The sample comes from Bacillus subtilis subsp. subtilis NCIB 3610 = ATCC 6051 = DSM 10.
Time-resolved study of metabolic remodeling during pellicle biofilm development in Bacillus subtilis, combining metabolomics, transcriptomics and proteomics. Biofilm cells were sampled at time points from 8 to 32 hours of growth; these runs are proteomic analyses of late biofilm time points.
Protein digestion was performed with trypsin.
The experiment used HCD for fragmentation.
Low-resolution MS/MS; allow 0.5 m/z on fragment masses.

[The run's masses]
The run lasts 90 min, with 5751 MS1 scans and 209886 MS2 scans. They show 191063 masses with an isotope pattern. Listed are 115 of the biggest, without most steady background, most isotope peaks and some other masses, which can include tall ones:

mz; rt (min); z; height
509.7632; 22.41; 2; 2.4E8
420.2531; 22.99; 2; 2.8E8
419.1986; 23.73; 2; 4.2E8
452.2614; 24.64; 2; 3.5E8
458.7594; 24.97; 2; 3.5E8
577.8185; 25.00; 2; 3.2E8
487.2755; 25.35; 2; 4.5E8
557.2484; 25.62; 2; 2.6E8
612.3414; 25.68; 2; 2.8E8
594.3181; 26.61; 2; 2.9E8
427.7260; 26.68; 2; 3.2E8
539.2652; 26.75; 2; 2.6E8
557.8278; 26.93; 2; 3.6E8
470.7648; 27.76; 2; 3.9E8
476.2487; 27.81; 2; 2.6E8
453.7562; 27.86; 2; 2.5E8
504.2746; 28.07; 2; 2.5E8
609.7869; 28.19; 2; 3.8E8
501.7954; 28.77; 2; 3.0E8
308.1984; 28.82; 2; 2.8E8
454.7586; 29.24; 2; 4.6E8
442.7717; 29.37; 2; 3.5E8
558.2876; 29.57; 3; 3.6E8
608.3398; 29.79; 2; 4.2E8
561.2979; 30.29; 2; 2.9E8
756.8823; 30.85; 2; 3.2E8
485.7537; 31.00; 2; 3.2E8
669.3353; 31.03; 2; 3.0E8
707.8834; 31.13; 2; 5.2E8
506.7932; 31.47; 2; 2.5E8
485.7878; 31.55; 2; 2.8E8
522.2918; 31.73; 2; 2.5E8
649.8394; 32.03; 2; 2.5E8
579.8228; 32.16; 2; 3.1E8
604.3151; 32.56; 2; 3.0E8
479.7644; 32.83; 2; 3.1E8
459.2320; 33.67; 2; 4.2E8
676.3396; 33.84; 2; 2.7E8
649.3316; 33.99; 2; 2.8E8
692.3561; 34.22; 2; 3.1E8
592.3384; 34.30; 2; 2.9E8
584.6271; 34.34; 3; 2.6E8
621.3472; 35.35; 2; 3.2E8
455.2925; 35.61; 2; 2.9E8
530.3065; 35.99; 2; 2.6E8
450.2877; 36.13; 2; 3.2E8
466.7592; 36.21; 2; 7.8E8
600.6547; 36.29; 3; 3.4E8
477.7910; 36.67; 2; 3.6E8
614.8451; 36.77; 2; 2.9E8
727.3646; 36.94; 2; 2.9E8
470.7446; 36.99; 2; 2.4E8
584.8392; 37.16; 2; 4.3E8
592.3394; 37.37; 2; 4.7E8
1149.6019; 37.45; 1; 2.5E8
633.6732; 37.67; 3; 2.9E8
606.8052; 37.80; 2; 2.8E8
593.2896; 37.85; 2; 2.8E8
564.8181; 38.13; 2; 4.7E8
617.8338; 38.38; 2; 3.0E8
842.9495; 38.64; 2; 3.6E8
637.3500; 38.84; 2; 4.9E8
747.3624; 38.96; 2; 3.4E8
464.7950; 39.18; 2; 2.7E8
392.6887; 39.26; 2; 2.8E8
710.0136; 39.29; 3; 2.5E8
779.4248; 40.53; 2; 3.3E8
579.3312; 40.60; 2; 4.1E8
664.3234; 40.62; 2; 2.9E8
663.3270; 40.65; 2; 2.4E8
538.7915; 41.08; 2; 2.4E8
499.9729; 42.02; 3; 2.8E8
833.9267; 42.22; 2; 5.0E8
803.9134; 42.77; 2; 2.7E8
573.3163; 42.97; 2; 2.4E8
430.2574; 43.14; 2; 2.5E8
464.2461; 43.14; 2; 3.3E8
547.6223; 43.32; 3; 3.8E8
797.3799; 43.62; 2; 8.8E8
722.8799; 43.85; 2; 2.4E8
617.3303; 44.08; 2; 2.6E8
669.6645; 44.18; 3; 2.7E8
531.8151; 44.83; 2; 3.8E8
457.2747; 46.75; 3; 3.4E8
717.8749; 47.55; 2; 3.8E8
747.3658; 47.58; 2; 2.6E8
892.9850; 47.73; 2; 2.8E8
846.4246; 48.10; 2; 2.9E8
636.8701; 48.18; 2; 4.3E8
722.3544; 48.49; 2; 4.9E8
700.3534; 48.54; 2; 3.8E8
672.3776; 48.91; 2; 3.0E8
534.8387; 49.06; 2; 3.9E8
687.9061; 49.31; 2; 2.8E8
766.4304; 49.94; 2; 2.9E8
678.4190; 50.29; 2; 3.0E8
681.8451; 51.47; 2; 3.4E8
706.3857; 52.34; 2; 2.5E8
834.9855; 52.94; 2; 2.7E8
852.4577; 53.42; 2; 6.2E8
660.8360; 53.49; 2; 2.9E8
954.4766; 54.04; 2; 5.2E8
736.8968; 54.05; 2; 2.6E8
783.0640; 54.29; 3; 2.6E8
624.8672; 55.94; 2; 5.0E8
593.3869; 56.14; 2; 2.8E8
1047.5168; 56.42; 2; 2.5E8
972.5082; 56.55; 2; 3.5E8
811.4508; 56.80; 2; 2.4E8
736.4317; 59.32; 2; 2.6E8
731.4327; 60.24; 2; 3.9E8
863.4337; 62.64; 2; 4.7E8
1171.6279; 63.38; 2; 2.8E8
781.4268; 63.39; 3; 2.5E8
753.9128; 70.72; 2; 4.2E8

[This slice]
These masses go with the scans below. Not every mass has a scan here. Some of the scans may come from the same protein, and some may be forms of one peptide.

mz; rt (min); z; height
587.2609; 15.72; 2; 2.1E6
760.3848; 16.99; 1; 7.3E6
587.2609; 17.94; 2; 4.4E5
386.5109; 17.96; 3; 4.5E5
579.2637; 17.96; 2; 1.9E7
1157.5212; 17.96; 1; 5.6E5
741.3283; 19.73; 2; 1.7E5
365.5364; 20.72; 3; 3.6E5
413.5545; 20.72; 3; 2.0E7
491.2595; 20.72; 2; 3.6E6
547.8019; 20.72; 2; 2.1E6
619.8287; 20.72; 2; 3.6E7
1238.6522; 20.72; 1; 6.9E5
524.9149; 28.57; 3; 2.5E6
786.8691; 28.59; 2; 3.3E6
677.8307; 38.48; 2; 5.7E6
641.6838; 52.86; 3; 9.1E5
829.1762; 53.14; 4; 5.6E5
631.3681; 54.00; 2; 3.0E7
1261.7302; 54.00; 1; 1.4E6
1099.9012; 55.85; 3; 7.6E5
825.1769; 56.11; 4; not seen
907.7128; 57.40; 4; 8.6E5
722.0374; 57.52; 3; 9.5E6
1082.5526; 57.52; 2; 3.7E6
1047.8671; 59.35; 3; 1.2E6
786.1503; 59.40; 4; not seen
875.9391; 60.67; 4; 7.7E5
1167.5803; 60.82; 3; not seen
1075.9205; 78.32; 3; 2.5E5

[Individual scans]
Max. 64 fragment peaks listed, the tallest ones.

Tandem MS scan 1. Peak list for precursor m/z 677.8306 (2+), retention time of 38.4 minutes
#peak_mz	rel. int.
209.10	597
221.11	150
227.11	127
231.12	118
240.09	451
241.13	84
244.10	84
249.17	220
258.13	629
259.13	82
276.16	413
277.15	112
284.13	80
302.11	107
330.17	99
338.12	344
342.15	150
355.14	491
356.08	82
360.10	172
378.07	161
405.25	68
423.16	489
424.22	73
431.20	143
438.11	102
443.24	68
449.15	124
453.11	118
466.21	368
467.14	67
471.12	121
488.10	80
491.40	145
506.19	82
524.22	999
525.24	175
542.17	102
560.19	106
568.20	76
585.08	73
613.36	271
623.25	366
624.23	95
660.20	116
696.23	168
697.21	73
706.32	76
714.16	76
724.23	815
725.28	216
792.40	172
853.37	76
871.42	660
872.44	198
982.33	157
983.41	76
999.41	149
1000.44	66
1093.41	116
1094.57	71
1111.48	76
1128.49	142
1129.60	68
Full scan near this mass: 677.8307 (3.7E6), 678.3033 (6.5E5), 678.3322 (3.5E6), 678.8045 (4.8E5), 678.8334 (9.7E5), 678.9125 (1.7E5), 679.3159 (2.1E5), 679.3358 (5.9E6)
Putative IDs:
#1 EPEQFTVTFEK [99%]
Fragment annotation: {"209.10": "b2-H2O", "227.11": "b2", "258.13": "y2-H2O", "276.16": "y2", "338.12": "b3-H2O", "356.08": "b3", "405.25": "y3-H2O", "423.16": "y3", "424.22": "y3 M+1", "466.21": "b4-H2O", "506.19": "y4-H2O", "524.22": "y4", "525.24": "y4 M+1", "613.36": "y10²⁺ or b5-H2O", "623.25": "y5", "624.23": "y5 M+1", "706.32": "y6-H2O", "714.16": "b6-H2O", "724.23": "y6", "725.28": "y6 M+1", "853.37": "y7-H2O", "871.42": "y7", "872.44": "y7 M+1", "999.41": "y8", "1000.44": "y8 M+1", "1111.48": "y9-NH3", "1128.49": "y9", "1129.60": "y9 M+1"}

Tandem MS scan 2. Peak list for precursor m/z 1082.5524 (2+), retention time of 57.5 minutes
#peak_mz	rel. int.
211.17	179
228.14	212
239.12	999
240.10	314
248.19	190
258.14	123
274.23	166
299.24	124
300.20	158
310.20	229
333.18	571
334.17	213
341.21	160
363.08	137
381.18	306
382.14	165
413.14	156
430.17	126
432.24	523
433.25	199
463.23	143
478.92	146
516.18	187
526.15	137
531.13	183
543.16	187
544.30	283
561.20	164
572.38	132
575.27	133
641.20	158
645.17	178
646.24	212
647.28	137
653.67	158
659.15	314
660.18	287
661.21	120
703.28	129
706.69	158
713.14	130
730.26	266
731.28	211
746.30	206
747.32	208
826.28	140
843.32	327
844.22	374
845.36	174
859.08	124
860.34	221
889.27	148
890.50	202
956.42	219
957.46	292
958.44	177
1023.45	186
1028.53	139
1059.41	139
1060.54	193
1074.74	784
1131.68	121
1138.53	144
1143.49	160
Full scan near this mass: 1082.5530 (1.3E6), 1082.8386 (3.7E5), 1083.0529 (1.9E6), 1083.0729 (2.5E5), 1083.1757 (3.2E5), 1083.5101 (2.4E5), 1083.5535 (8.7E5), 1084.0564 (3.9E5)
Putative IDs:
#1 HTAAYDALIADYLTNVVGEK [99%]
Fragment annotation: {"211.17": "a2", "239.12": "b2", "258.14": "y2-H2O", "310.20": "b3", "333.18": "y3", "363.08": "b4-H2O", "381.18": "b4", "432.24": "y4", "433.25": "y4 M+1", "516.18": "a5", "526.15": "b5-H2O", "531.13": "y5", "544.30": "b5", "641.20": "b6-H2O", "645.17": "y6", "659.15": "b6", "730.26": "b7", "746.30": "y7", "843.32": "b8", "956.42": "b9"}

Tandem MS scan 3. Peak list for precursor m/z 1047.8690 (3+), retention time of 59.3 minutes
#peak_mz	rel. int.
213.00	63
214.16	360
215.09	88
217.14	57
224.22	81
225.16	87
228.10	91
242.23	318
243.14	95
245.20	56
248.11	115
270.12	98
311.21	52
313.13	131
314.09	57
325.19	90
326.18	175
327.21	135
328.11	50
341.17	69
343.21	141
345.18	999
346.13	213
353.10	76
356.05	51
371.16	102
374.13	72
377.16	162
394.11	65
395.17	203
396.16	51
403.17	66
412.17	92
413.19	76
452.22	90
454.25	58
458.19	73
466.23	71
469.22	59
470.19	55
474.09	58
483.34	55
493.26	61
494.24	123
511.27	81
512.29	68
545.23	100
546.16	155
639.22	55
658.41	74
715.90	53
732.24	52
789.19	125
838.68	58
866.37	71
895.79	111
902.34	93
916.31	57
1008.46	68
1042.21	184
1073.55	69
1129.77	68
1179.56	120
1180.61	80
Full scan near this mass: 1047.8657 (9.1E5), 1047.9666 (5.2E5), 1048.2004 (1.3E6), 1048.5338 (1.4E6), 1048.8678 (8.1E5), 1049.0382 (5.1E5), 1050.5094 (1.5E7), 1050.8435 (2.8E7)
Putative IDs:
#1 QLTSVQGGLLIQDLDMHGFDDAEISIPTK [90%]
Fragment annotation: {"214.16": "a2", "225.16": "b2-NH3", "242.23": "b2", "248.11": "y2", "325.19": "b3-H2O", "326.18": "b3-NH3", "343.21": "b3", "345.18": "y3", "412.17": "b4-H2O", "458.19": "y4", "511.27": "b5-H2O", "545.23": "y5", "639.22": "b6-H2O", "658.41": "y6", "1042.21": "precursor-H2O³⁺", "1129.77": "y20²⁺"}

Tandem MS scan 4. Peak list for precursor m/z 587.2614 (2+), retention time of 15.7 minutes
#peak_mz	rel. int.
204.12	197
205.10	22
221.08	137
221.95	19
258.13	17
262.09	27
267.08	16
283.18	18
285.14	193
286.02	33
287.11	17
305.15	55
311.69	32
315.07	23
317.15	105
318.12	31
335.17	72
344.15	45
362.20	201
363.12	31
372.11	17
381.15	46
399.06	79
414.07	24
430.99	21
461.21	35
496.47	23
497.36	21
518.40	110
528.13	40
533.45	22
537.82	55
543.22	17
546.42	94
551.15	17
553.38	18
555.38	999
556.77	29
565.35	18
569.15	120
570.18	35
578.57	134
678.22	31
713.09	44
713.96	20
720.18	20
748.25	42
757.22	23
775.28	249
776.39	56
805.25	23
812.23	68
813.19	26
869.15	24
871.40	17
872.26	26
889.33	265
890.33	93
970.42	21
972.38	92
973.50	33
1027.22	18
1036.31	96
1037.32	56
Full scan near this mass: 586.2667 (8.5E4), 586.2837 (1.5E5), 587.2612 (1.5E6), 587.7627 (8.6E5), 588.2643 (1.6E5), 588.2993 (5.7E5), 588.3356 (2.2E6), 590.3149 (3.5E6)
Putative IDs:
#1 HM(+15.99)NPC(+57.02)GVGTGK [99%]
Fragment annotation: {"204.12": "y2", "285.14": "b2", "305.15": "y3", "344.15": "y4-H2O", "362.20": "y4", "363.12": "y4 M+1", "381.15": "b3-H2O", "399.06": "b3", "461.21": "y5", "518.40": "y6", "678.22": "y7", "713.09": "b6", "713.96": "b6 M+1", "757.22": "y8-H2O", "775.28": "y8", "776.39": "y8 M+1", "812.23": "b7", "813.19": "b7 M+1", "869.15": "b8", "872.26": "y9-NH3", "889.33": "y9", "890.33": "y9 M+1", "970.42": "b9", "1036.31": "y10", "1037.32": "y10 M+1"}

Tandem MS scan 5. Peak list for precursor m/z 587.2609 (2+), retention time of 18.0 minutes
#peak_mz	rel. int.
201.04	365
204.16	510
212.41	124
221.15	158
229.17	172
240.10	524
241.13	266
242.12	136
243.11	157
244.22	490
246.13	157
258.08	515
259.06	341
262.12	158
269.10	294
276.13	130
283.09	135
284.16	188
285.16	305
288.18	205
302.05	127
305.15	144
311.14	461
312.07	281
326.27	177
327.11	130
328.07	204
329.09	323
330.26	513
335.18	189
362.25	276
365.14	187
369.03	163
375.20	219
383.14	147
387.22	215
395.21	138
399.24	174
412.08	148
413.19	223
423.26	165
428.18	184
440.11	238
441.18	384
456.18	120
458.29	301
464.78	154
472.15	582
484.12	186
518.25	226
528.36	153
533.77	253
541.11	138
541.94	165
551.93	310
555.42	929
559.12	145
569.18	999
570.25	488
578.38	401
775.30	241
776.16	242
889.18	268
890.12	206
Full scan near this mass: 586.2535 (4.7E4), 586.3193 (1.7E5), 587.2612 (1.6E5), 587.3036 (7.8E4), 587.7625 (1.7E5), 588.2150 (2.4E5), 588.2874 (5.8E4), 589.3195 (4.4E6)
The same precursor as scan 4, but 2 min later. Shared peaks include that scan's b2, b3, y2, y3, y4, y6 and y8.
Putative IDs:
#1 HM(+15.99)NPC(+57.02)GVGTGK [99%]
Fragment annotation: {"204.16": "y2", "285.16": "b2", "288.18": "y3-NH3", "305.15": "y3", "362.25": "y4", "399.24": "b3", "518.25": "y6", "578.38": "precursor-H2O²⁺", "775.30": "y8"}

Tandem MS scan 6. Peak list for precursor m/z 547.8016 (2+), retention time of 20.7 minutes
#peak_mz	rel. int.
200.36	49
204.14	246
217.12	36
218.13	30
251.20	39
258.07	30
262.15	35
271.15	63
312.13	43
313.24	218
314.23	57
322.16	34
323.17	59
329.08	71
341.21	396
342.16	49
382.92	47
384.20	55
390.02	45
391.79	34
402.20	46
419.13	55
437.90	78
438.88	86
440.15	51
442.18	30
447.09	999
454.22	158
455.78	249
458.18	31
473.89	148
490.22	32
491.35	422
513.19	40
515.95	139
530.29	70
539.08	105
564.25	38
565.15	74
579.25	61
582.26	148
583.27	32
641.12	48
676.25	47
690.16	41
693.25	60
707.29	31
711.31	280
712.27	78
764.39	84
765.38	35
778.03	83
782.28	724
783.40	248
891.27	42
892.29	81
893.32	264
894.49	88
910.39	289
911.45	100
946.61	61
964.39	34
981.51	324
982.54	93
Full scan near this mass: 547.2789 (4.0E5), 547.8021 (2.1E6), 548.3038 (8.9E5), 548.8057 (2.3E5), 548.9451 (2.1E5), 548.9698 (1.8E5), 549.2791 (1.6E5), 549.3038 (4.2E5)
Putative IDs:
#1 IAQAEQLHGK [99%]
Fragment annotation: {"204.14": "y2", "313.24": "b3", "323.17": "y3-H2O", "341.21": "y3", "384.20": "b4", "391.79": "y7²⁺", "454.22": "y4", "455.78": "y8²⁺", "491.35": "y9²⁺", "513.19": "b5", "539.08": "precursor-H2O²⁺", "564.25": "y5-H2O", "582.26": "y5", "583.27": "y5 M+1", "693.25": "y6-H2O", "711.31": "y6", "712.27": "y6 M+1", "764.39": "y7-H2O", "782.28": "y7", "783.40": "y7 M+1", "893.32": "y8-NH3", "894.49": "y8-NH3 M+1", "910.39": "y8", "911.45": "y8 M+1", "964.39": "y9-NH3", "981.51": "y9", "982.54": "y9 M+1"}

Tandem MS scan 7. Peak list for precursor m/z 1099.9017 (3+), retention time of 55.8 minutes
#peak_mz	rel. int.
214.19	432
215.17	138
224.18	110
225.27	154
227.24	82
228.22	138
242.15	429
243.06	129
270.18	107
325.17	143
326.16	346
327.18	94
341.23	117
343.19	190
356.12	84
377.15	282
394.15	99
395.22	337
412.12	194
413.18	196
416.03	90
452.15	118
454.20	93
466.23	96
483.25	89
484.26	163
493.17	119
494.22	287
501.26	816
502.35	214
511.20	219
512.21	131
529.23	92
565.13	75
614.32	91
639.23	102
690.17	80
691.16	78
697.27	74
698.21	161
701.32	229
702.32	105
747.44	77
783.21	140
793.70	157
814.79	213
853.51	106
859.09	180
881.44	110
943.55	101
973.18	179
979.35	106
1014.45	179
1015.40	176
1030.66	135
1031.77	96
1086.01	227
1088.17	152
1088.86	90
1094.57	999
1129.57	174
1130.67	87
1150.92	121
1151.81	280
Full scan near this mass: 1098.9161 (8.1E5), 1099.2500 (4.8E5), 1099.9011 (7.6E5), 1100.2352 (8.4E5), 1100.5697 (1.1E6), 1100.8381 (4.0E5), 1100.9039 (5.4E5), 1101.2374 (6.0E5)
Compared with scan 3, the neutral mass is about 156.10 Da heavier. Shared peaks include scan 3's b2 and b3. Shifted by that mass: that scan's y3 to 501.26 (y4 here), y4 to 614.32 (y5 here), y5 to 701.32 (y6 here).
Putative IDs:
#1 QLTSVQGGLLIQDLDMHGFDDAEISIPTKR [99%]
Fragment annotation: {"214.19": "a2", "242.15": "b2", "325.17": "b3-H2O", "326.16": "b3-NH3", "343.19": "b3", "413.18": "b4-NH3", "483.25": "y4-H2O", "484.26": "y4-NH3", "501.26": "y4", "502.35": "y4 M+1", "511.20": "b5-H2O", "529.23": "b5", "565.13": "y10²⁺", "614.32": "y5", "697.27": "b7-NH3", "701.32": "y6", "702.32": "y6 M+1", "859.09": "y15²⁺", "943.55": "y8", "973.18": "y17²⁺", "1014.45": "y9", "1030.66": "y18²⁺", "1094.57": "y19²⁺", "1129.57": "y10", "1130.67": "y10 M+1"}

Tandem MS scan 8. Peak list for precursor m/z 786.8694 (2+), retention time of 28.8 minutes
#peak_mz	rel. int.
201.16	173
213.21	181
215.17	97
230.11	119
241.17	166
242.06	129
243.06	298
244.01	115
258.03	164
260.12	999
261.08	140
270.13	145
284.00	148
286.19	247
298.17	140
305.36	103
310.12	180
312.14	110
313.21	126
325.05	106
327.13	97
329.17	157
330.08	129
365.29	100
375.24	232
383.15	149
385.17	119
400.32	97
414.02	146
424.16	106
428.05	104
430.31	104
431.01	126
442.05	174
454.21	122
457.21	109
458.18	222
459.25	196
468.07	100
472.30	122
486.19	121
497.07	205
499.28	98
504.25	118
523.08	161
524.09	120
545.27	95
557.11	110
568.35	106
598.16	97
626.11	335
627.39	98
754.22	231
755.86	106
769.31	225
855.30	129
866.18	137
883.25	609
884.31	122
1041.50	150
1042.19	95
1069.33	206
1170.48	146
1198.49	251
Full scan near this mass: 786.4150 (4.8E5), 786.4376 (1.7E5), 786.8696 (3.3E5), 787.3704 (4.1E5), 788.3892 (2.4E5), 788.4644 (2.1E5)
Putative IDs:
#1 REPNEQEWEDLK [99%]
Fragment annotation: {"243.06": "y2-NH3", "258.03": "a2", "260.12": "y2", "286.19": "b2", "375.24": "y3", "383.15": "b3", "486.19": "y4-H2O", "497.07": "b4", "504.25": "y4", "598.16": "a5", "626.11": "b5", "754.22": "b6", "866.18": "b7-NH3", "883.25": "b7", "884.31": "b7 M+1", "1069.33": "b8", "1198.49": "b9"}

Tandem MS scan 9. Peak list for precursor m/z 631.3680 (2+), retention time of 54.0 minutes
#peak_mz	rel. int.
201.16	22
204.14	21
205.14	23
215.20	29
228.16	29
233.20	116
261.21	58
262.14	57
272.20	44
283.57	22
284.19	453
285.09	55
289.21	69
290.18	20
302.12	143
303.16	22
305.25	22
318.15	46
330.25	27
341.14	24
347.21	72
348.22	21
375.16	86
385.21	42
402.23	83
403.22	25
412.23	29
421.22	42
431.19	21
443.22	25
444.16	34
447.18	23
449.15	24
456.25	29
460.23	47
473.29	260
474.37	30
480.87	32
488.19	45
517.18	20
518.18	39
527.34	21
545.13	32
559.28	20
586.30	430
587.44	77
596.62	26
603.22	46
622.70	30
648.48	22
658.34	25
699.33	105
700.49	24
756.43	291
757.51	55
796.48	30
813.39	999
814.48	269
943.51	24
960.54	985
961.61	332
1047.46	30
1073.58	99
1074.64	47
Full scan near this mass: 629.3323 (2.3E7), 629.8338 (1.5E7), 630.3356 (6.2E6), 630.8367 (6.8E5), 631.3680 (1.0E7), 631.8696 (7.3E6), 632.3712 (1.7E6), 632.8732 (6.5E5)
Putative IDs:
#1 TSIFGGIIALNR [99%]
Fragment annotation: {"284.19": "b3-H2O", "289.21": "y2", "302.12": "b3", "385.21": "y3-NH3", "402.23": "y3", "403.22": "y3 M+1", "421.22": "a4", "431.19": "b4-H2O", "449.15": "b4", "456.25": "y4-NH3", "473.29": "y4", "474.37": "y4 M+1", "488.19": "b5-H2O", "586.30": "y5", "587.44": "y5 M+1", "658.34": "b7-H2O", "699.33": "y6", "700.49": "y6 M+1", "756.43": "y7", "757.51": "y7 M+1", "796.48": "y8-NH3", "813.39": "y8", "814.48": "y8 M+1", "943.51": "y9-NH3", "960.54": "y9", "961.61": "y9 M+1", "1073.58": "y10", "1074.64": "y10 M+1"}

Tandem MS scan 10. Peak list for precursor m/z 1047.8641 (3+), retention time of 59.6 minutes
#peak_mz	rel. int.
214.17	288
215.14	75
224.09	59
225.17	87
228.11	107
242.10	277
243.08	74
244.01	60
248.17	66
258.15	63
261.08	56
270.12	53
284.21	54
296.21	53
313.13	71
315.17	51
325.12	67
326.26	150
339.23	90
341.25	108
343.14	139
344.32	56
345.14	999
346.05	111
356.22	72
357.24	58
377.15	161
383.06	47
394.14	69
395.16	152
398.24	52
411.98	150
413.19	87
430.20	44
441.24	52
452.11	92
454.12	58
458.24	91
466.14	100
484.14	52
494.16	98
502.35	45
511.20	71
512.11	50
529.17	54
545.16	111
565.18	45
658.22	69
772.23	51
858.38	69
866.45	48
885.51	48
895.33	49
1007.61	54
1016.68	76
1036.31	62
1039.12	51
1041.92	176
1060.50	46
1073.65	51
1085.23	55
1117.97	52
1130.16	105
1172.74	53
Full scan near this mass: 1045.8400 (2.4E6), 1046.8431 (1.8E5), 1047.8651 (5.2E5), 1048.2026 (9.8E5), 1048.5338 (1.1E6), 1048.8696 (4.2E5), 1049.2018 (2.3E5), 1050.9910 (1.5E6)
The same precursor as scan 3 and at about the same time. The peaks in common include that scan's b2, b3, y2, y3 and y4.
Putative IDs:
#1 QLTSVQGGLLIQDLDMHGFDDAEISIPTK [99%]
Fragment annotation: {"214.17": "a2", "224.09": "b2-H2O", "225.17": "b2-NH3", "242.10": "b2", "248.17": "y2", "315.17": "a3", "325.12": "b3-H2O", "343.14": "b3", "345.14": "y3", "394.14": "y7²⁺", "430.20": "b4", "441.24": "y4-NH3", "458.24": "y4", "511.20": "b5-H2O", "529.17": "b5", "545.16": "y5 or y10²⁺", "858.38": "y8", "866.45": "b9-H2O", "1041.92": "precursor-H2O³⁺", "1085.23": "b20²⁺"}

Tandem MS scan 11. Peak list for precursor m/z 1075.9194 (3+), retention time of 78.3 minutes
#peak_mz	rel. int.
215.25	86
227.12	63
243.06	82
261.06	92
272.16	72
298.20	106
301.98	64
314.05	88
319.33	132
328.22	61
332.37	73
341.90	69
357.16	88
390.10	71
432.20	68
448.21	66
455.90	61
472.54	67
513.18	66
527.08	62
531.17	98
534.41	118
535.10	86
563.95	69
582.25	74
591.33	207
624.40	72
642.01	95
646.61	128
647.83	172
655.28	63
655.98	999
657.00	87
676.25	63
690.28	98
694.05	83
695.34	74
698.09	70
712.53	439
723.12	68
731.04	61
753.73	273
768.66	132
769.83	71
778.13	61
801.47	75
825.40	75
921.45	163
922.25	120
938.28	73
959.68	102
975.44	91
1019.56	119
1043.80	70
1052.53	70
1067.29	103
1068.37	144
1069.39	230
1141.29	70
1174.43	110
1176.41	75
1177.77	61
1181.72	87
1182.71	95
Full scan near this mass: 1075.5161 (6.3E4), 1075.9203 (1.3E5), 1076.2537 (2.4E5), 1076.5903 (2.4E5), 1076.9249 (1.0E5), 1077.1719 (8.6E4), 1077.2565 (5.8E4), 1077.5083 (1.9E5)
Putative IDs:
#1 ATAEALHNIFLEIIIAPSFSQEALDVLTAK [99%]
Fragment annotation: {"319.33": "y3", "432.20": "y4", "531.17": "y5", "591.33": "b11²⁺", "655.98": "b12²⁺", "676.25": "b7-H2O", "712.53": "b13²⁺", "825.40": "b15²⁺", "921.45": "b9", "922.25": "b9 M+1", "959.68": "y9", "1068.37": "b10", "1174.43": "y11", "1181.72": "b11"}

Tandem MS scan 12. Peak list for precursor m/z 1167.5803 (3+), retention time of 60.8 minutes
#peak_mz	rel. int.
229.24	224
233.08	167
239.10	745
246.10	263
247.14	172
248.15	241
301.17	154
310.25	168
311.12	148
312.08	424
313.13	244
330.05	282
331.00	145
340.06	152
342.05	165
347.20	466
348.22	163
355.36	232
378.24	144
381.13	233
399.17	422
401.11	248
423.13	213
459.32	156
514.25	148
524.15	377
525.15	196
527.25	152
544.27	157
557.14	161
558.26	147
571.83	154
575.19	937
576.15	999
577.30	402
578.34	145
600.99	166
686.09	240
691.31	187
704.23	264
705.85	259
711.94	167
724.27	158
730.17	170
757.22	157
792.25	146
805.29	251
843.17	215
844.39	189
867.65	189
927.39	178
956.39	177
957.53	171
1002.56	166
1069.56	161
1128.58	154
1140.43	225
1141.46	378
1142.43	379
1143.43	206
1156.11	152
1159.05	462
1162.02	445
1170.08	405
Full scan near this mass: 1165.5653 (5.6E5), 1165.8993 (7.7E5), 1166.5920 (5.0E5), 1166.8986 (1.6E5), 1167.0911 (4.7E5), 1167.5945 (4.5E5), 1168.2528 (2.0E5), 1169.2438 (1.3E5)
Against scan 1, this peptide measures about 2146.07 Da heavier. The peaks in common include that scan's y3, y4, y6 and y9.
Putative IDs:
#1 HTAAYDALIADYLTDVVGEKEPEQFTVTFEK [98%]
Fragment annotation: {"239.10": "b2", "310.25": "b3", "312.08": "y5²⁺", "330.05": "b6²⁺", "381.13": "b4", "423.13": "y3", "514.25": "b10²⁺", "524.15": "y4", "544.27": "b5", "571.83": "b11²⁺", "724.27": "y6", "730.17": "b7", "843.17": "b8 or y22-H2O³⁺", "867.65": "b16²⁺", "956.39": "b9", "1128.58": "y9", "1142.43": "b11", "1143.43": "b11 M+1"}

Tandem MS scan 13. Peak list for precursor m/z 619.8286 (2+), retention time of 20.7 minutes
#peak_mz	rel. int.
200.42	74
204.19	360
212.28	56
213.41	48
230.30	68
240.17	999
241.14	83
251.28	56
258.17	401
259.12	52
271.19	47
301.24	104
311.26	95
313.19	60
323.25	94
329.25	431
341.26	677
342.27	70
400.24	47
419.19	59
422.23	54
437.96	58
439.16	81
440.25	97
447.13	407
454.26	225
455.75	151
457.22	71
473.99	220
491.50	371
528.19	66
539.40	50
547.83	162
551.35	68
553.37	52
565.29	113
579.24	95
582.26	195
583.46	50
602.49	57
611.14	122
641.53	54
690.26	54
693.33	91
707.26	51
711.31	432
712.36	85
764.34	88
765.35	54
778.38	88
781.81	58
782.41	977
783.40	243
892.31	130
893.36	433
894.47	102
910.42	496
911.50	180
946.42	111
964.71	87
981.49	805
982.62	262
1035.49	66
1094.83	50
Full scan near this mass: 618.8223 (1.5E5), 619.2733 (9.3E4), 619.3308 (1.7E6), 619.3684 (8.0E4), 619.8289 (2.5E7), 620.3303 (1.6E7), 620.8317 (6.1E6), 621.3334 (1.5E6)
Against scan 6, the neutral mass is about 144.05 Da heavier. The two peak together, so the shorter may have broken off the longer in the ion source. The peaks in common include that scan's y4, y5, y6, y7, y8, y8²⁺, y9 and y9²⁺. Moved by the same mass: scan 6's b3 to 457.22 (b5 here), b4 to 528.19 (b6 here).
Putative IDs:
#1 GSIAQAEQLHGK [99%]
Fragment annotation: {"204.19": "y2", "230.30": "a3", "240.17": "b3-H2O", "258.17": "b3", "301.24": "a4", "311.26": "b4-H2O", "323.25": "y3-H2O", "329.25": "b4", "341.26": "y3", "439.16": "b5-H2O", "440.25": "b5-NH3", "454.26": "y4", "455.75": "y8²⁺", "457.22": "b5", "491.50": "y9²⁺", "528.19": "b6", "547.83": "y10²⁺", "565.29": "y5-NH3", "582.26": "y5", "611.14": "precursor-H2O²⁺", "693.33": "y6-H2O", "711.31": "y6", "712.36": "y6 M+1", "764.34": "y7-H2O", "782.41": "y7", "783.40": "y7 M+1", "910.42": "y8", "911.50": "y8 M+1", "981.49": "y9", "982.62": "y9 M+1", "1035.49": "b10"}

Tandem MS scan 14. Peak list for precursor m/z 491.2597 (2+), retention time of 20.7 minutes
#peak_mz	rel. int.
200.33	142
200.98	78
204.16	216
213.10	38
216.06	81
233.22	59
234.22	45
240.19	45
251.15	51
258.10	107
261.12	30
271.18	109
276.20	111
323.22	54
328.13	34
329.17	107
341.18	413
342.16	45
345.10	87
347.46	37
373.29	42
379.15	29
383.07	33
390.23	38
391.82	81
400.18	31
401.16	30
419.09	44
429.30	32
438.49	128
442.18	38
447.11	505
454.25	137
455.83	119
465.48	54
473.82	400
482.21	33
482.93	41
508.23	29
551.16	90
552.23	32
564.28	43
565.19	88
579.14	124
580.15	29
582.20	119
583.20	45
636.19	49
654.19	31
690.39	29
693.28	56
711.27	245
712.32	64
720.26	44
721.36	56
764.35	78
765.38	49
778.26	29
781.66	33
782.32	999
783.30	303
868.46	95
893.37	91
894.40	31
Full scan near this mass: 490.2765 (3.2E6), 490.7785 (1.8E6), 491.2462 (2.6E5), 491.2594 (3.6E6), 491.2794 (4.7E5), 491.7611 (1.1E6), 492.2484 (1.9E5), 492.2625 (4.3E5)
Compared with scan 6, the neutral mass is about 113.08 Da lighter. The two peak together, so the shorter may have broken off the longer in the ion source. Recurring here: scan 6's y2, y3, y4, y5, y6, y7, y7²⁺ and y8²⁺. Moved by the same mass: scan 6's b3 to 200.33 (b2 here), b4 to 271.18 (b3 here), b5 to 400.18 (b4 here).
Putative IDs:
#1 AQAEQLHGK [99%]
Fragment annotation: {"200.33": "b2", "204.16": "y2", "271.18": "b3", "323.22": "y3-H2O", "341.18": "y3", "391.82": "y7²⁺", "400.18": "b4", "454.25": "y4", "455.83": "y8²⁺", "565.19": "y5-NH3", "582.20": "y5", "583.20": "y5 M+1", "693.28": "y6-H2O", "711.27": "y6", "712.32": "y6 M+1", "764.35": "y7-H2O", "778.26": "b7", "782.32": "y7", "783.30": "y7 M+1", "893.37": "y8-NH3", "894.40": "y8-NH3 M+1"}

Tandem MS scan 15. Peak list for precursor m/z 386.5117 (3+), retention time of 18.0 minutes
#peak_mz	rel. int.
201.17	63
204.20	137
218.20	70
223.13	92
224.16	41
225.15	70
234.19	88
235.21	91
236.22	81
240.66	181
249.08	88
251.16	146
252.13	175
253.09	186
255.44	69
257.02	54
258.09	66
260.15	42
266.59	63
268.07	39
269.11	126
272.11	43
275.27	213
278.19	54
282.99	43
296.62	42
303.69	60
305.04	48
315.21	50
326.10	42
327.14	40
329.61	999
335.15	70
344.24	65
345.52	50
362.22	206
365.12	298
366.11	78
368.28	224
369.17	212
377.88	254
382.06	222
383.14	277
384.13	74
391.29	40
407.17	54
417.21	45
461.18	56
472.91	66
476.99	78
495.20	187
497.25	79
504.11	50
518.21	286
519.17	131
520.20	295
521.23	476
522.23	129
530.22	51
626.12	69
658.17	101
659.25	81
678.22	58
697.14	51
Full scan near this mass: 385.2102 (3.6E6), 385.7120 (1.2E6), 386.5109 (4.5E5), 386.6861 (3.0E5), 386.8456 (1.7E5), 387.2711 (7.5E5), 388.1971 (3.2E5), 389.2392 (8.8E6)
Compared with scan 5, this peptide measures about 15.99 Da lighter. Recurring here: scan 5's y2, y4 and y6. Shifted by that mass: scan 5's b2 to 269.11, b3 to 383.14.
Putative IDs:
#1 HMNPC(+57.02)GVGTGK [99%]
Fragment annotation: {"204.20": "y2", "240.66": "b4²⁺", "269.11": "b2", "344.24": "y4-H2O", "362.22": "y4", "365.12": "b3-H2O", "383.14": "b3", "384.13": "b3 M+1", "461.18": "y5", "518.21": "y6", "519.17": "y6 M+1"}

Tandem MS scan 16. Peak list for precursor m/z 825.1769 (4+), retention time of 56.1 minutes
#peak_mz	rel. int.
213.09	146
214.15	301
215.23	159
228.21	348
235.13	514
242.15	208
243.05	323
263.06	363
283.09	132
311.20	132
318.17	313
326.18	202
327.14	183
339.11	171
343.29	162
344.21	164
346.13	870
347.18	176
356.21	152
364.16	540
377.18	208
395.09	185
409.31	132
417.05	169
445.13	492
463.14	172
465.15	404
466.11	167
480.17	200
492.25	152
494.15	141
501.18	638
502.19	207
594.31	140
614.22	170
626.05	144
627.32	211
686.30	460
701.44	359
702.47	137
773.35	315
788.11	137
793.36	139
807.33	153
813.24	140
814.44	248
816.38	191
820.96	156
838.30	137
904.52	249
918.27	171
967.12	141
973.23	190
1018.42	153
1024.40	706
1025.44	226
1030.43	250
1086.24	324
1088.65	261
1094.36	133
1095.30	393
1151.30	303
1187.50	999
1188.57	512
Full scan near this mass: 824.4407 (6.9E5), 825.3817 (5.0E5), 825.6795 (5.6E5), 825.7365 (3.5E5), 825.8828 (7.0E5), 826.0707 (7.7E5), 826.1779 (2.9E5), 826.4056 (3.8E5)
Same neutral mass as scan 7, at another charge and at about the same time. Shared peaks include scan 7's b2, b3, y4, y5, y6, y17²⁺, y18²⁺ and y19²⁺.
Putative IDs:
#1 QLTSVQGGLLIQDLDMHGFDDAEISIPTKR [90%]
Fragment annotation: {"214.15": "a2", "242.15": "b2", "326.18": "b3-NH3", "343.29": "b3", "501.18": "y4", "502.19": "y4 M+1", "614.22": "y5", "701.44": "y6", "702.47": "y6 M+1", "793.36": "y14²⁺", "814.44": "y7", "820.96": "precursor-H2O⁴⁺", "973.23": "y17²⁺", "1018.42": "b19-H2O²⁺", "1030.43": "y18²⁺", "1094.36": "y19²⁺", "1151.30": "y20²⁺"}

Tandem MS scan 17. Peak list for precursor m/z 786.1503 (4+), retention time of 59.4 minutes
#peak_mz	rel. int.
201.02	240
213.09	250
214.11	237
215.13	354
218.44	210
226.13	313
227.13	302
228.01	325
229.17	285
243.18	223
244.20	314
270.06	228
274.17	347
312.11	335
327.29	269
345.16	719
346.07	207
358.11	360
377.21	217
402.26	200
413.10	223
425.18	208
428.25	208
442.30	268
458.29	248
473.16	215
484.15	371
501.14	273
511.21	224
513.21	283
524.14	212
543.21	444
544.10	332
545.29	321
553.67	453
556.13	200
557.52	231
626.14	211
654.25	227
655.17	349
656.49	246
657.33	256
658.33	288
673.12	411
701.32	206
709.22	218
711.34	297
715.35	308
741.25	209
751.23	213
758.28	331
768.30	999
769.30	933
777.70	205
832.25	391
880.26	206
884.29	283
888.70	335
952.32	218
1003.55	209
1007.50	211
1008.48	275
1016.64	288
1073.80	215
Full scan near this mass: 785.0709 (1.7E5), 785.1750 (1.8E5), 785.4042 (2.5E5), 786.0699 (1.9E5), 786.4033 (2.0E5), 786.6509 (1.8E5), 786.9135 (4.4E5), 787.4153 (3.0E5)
The same neutral mass as scan 3, at another charge and at about the same time. Recurring here: scan 3's y3, y4 and y6.
Putative IDs:
#1 QLTSVQGGLLIQDLDMHGFDDAEISIPTK [90%]
Fragment annotation: {"345.16": "y3", "413.10": "b4-NH3", "458.29": "y4", "511.21": "b5-H2O", "657.33": "b6", "658.33": "y6", "715.35": "y13²⁺", "884.29": "b9", "952.32": "y17²⁺", "1016.64": "y18²⁺"}

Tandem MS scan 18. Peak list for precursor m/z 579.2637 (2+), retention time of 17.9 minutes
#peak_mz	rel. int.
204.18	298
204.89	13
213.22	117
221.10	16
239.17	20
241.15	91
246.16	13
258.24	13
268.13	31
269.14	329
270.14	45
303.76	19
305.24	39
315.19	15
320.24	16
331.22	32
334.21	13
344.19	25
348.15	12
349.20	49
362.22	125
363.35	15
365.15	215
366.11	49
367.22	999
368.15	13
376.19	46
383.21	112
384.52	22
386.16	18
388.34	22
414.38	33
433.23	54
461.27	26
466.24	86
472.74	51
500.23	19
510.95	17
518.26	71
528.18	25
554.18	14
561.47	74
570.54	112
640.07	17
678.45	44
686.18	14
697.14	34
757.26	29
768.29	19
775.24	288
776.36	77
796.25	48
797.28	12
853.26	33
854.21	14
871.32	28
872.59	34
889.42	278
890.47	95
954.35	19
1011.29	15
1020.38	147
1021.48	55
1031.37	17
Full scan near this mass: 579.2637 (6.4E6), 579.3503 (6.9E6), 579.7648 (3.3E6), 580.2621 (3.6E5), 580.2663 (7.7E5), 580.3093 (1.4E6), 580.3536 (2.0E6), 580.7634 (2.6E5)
The same neutral mass as scan 15, in a different charge state and at about the same time. Recurring here: scan 15's b2, b3, y2, y4, y5 and y6.
Putative IDs:
#1 HMNPC(+57.02)GVGTGK [99%]
Fragment annotation: {"204.18": "y2", "241.15": "a2", "269.14": "b2", "305.24": "y3", "344.19": "y4-H2O", "362.22": "y4", "363.35": "y4 M+1", "365.15": "b3-H2O", "383.21": "b3", "388.34": "y8²⁺", "461.27": "y5", "518.26": "y6", "570.54": "precursor-H2O²⁺", "678.45": "y7", "697.14": "b6", "775.24": "y8", "776.36": "y8 M+1", "796.25": "b7", "797.28": "b7 M+1", "853.26": "b8", "854.21": "b8 M+1", "871.32": "y9-H2O", "889.42": "y9", "890.47": "y9 M+1", "954.35": "b9", "1020.38": "y10", "1021.48": "y10 M+1"}

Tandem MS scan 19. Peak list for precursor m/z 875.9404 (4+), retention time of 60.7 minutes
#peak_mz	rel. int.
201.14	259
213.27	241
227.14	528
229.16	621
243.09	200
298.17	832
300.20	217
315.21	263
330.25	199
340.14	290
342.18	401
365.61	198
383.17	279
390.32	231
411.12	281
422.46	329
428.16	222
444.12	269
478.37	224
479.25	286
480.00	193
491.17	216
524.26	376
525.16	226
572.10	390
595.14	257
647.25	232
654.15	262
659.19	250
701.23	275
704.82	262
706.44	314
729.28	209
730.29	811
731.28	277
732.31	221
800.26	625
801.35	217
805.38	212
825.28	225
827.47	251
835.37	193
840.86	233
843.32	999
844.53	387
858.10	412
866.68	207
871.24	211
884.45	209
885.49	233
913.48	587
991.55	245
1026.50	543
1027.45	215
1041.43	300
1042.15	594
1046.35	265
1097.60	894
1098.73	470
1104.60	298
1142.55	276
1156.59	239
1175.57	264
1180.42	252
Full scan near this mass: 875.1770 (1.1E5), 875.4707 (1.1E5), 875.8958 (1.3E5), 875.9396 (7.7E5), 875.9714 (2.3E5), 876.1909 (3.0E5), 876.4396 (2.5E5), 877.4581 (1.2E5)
Same neutral mass as scan 12, at another charge and at about the same time. Recurring here: that scan's b6²⁺, b7, b11, b11²⁺ and y4.
Putative IDs:
#1 HTAAYDALIADYLTDVVGEKEPEQFTVTFEK [80%]
#2 HTAAYDALIADYLTNVVGEKEPEQFTVTFEK at M+1 [10%]
The fragments do not clearly separate these candidates.
Fragment annotation (top candidate): {"330.25": "b6²⁺", "365.61": "b7²⁺", "422.46": "b8²⁺", "524.26": "y4", "572.10": "b11²⁺", "659.19": "b6", "730.29": "b7", "731.28": "b7 M+1", "825.28": "b8-H2O", "843.32": "b8", "884.45": "y15²⁺", "991.55": "y17²⁺", "1042.15": "y18²⁺", "1142.55": "b11", "1180.42": "y20²⁺"}

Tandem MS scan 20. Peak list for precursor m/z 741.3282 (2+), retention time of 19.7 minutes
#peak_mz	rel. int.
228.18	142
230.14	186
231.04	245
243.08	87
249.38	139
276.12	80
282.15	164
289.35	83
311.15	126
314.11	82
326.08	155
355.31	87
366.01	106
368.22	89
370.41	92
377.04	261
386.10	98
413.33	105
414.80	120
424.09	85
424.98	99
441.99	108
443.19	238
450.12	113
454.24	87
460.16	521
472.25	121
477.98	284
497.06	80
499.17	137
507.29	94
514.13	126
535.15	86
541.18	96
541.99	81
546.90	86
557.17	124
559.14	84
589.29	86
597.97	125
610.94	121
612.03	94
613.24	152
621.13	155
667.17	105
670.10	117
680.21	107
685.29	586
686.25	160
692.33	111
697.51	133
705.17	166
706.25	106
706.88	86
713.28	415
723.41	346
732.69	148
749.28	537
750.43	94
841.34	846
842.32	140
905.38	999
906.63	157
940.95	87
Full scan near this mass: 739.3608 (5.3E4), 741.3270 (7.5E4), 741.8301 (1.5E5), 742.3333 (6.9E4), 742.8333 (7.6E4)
Putative IDs:
#1 DNM(+15.99)TVGVGAGQM(+15.99)NR [99%]
Fragment annotation: {"230.14": "b2", "377.04": "b3", "450.12": "a4", "460.16": "b4-H2O", "477.98": "b4", "559.14": "b5-H2O", "621.13": "y5", "692.33": "y6", "749.28": "y7", "750.43": "y7 M+1", "905.38": "y9"}

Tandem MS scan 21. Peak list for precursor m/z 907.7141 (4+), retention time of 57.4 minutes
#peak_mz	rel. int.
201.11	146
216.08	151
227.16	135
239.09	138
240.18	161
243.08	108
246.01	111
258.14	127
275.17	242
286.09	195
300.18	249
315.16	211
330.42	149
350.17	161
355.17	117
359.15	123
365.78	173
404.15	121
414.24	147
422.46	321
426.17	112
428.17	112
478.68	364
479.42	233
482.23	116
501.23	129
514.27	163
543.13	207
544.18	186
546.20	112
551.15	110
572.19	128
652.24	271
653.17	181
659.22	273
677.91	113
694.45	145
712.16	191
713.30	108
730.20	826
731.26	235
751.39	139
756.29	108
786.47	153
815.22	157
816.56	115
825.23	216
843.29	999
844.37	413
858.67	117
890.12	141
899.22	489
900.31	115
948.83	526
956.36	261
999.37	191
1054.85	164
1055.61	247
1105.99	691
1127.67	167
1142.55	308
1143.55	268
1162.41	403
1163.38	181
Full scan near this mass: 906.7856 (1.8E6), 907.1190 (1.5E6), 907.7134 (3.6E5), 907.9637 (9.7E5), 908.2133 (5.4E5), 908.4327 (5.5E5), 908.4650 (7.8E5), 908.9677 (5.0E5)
Relative to scan 2, the neutral mass is about 1463.74 Da heavier. Recurring here: scan 2's b2, b6, b7, b8 and b9.
Putative IDs:
#1 HTAAYDALIADYLTNVVGEKEPEQFTVTFEKK [99%]
Fragment annotation: {"239.09": "b2", "275.17": "y2", "365.78": "b7²⁺", "404.15": "y3", "422.46": "b8²⁺", "478.68": "b9²⁺", "514.27": "b10²⁺", "551.15": "y4", "652.24": "y5", "659.22": "b6", "712.16": "b7-H2O", "713.30": "b7-H2O M+1", "730.20": "b7", "731.26": "b7 M+1", "751.39": "y6", "843.29": "b8", "844.37": "b8 M+1", "948.83": "y16²⁺", "956.36": "b9", "999.37": "y8", "1054.85": "y18²⁺", "1105.99": "y19²⁺", "1142.55": "b11", "1143.55": "b11 M+1", "1162.41": "y20²⁺"}

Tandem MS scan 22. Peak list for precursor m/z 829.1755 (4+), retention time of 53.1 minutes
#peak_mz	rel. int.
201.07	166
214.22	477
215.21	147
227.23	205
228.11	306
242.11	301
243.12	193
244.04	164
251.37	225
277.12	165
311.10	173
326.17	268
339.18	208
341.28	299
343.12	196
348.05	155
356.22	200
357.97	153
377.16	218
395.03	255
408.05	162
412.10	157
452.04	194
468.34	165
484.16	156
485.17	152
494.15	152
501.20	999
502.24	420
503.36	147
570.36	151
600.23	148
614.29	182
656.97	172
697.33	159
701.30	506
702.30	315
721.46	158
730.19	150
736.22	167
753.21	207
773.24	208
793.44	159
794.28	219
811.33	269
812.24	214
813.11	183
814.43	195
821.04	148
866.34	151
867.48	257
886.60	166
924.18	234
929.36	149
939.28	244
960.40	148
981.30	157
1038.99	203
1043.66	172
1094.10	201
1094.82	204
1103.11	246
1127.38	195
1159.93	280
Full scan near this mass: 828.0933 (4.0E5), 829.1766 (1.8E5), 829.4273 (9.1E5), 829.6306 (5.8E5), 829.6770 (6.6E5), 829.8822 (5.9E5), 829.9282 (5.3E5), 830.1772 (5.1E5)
Compared with scan 7, this peptide measures about 15.99 Da heavier. The peaks in common include scan 7's b2, b3, y4, y5 and y6.
Putative IDs:
#1 QLTSVQGGLLIQDLDM(+15.99)HGFDDAEISIPTKR [99%]
Fragment annotation: {"214.22": "a2", "242.11": "b2", "326.17": "b3-NH3", "343.12": "b3", "412.10": "b4-H2O", "484.16": "y4-NH3", "501.20": "y4", "502.24": "y4 M+1", "614.29": "y5", "697.33": "b7-NH3", "701.30": "y6", "753.21": "b8-H2O", "773.24": "y20³⁺", "793.44": "y14²⁺", "814.43": "y7", "866.34": "b9-H2O", "886.60": "y24³⁺"}

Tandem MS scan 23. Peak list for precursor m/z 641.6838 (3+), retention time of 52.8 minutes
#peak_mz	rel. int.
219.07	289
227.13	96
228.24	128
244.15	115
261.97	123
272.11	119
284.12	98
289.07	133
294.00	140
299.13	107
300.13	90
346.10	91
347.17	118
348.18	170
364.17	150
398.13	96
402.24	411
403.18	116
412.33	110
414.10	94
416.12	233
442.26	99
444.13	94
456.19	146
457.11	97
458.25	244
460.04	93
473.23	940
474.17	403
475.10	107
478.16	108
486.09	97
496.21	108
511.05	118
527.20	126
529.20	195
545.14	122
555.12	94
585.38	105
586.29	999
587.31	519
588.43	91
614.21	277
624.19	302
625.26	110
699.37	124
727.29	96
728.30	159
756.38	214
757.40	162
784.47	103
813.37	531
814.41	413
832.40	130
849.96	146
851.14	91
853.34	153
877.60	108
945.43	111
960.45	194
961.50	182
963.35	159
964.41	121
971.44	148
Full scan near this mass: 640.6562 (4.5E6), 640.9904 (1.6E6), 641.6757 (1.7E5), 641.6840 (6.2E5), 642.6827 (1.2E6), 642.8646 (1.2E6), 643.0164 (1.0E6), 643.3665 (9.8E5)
Relative to scan 9, the neutral mass is about 661.31 Da heavier. The peaks in common include scan 9's y2, y3, y4, y5, y6, y7, y8 and y9. Shifted by that mass: scan 9's b3 to 963.35 (b9 here).
Putative IDs:
#1 AFEADKTSIFGGIIALNR [99%]
Fragment annotation: {"219.07": "b2", "272.11": "y2-NH3", "289.07": "y2", "348.18": "b3", "402.24": "y3", "403.18": "y3 M+1", "456.19": "y4-NH3", "473.23": "y4", "474.17": "y4 M+1", "586.29": "y5", "699.37": "y6", "756.38": "y7", "813.37": "y8", "945.43": "b9-H2O", "960.45": "y9", "963.35": "b9", "964.41": "b9 M+1"}

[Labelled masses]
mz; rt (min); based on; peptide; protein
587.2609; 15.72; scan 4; HM(+15.99)NPC(+57.02)GVGTGK; purH
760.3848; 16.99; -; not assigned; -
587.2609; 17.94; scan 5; HM(+15.99)NPC(+57.02)GVGTGK; purH
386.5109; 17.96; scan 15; HMNPC(+57.02)GVGTGK; purH
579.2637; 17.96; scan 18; HMNPC(+57.02)GVGTGK; purH
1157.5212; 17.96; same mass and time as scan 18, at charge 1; HMNPC(+57.02)GVGTGK; purH
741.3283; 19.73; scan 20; DNM(+15.99)TVGVGAGQM(+15.99)NR; purH
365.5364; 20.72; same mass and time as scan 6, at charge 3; IAQAEQLHGK; purH
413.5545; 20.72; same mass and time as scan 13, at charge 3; GSIAQAEQLHGK; purH
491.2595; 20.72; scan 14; AQAEQLHGK; purH
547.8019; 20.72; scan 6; IAQAEQLHGK; purH
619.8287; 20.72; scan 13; GSIAQAEQLHGK; purH
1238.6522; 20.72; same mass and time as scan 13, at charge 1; GSIAQAEQLHGK; purH
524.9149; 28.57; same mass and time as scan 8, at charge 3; REPNEQEWEDLK; purH
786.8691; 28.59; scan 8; REPNEQEWEDLK; purH
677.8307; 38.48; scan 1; EPEQFTVTFEK; purH
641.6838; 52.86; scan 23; AFEADKTSIFGGIIALNR; purH
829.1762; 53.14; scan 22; QLTSVQGGLLIQDLDM(+15.99)HGFDDAEISIPTKR; purH
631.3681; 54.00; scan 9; TSIFGGIIALNR; purH
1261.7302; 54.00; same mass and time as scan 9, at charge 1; TSIFGGIIALNR; purH
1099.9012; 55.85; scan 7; QLTSVQGGLLIQDLDMHGFDDAEISIPTKR; purH
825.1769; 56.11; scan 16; QLTSVQGGLLIQDLDMHGFDDAEISIPTKR; purH
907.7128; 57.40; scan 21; HTAAYDALIADYLTNVVGEKEPEQFTVTFEKK; purH
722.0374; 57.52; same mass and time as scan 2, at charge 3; HTAAYDALIADYLTNVVGEK; purH
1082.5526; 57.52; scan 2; HTAAYDALIADYLTNVVGEK; purH
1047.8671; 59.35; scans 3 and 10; QLTSVQGGLLIQDLDMHGFDDAEISIPTK; purH
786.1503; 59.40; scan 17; QLTSVQGGLLIQDLDMHGFDDAEISIPTK; purH
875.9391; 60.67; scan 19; HTAAYDALIADYLTDVVGEKEPEQFTVTFEK (uncertain); purH (or a close relative), if the peptide is right
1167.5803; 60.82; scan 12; HTAAYDALIADYLTDVVGEKEPEQFTVTFEK; purH (or a close relative)
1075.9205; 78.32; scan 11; ATAEALHNIFLEIIIAPSFSQEALDVLTAK; purH

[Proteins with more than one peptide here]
- Scans 1, 2, 3, 4, 5, 6, 7, 8, 9, 10, 11, 12, 13, 14, 15, 16, 17, 18, 20, 21, 22 and 23: 15 peptides of Bifunctional purine biosynthesis protein PurH (purH, P12048). These scans cover residues 179-210, 234-245, 275-285, 294-311, 316-345, 364-404 and 423-436 of its 512 residues. 1 of the peptides could also come from a close relative. Scan 19 may belong here too.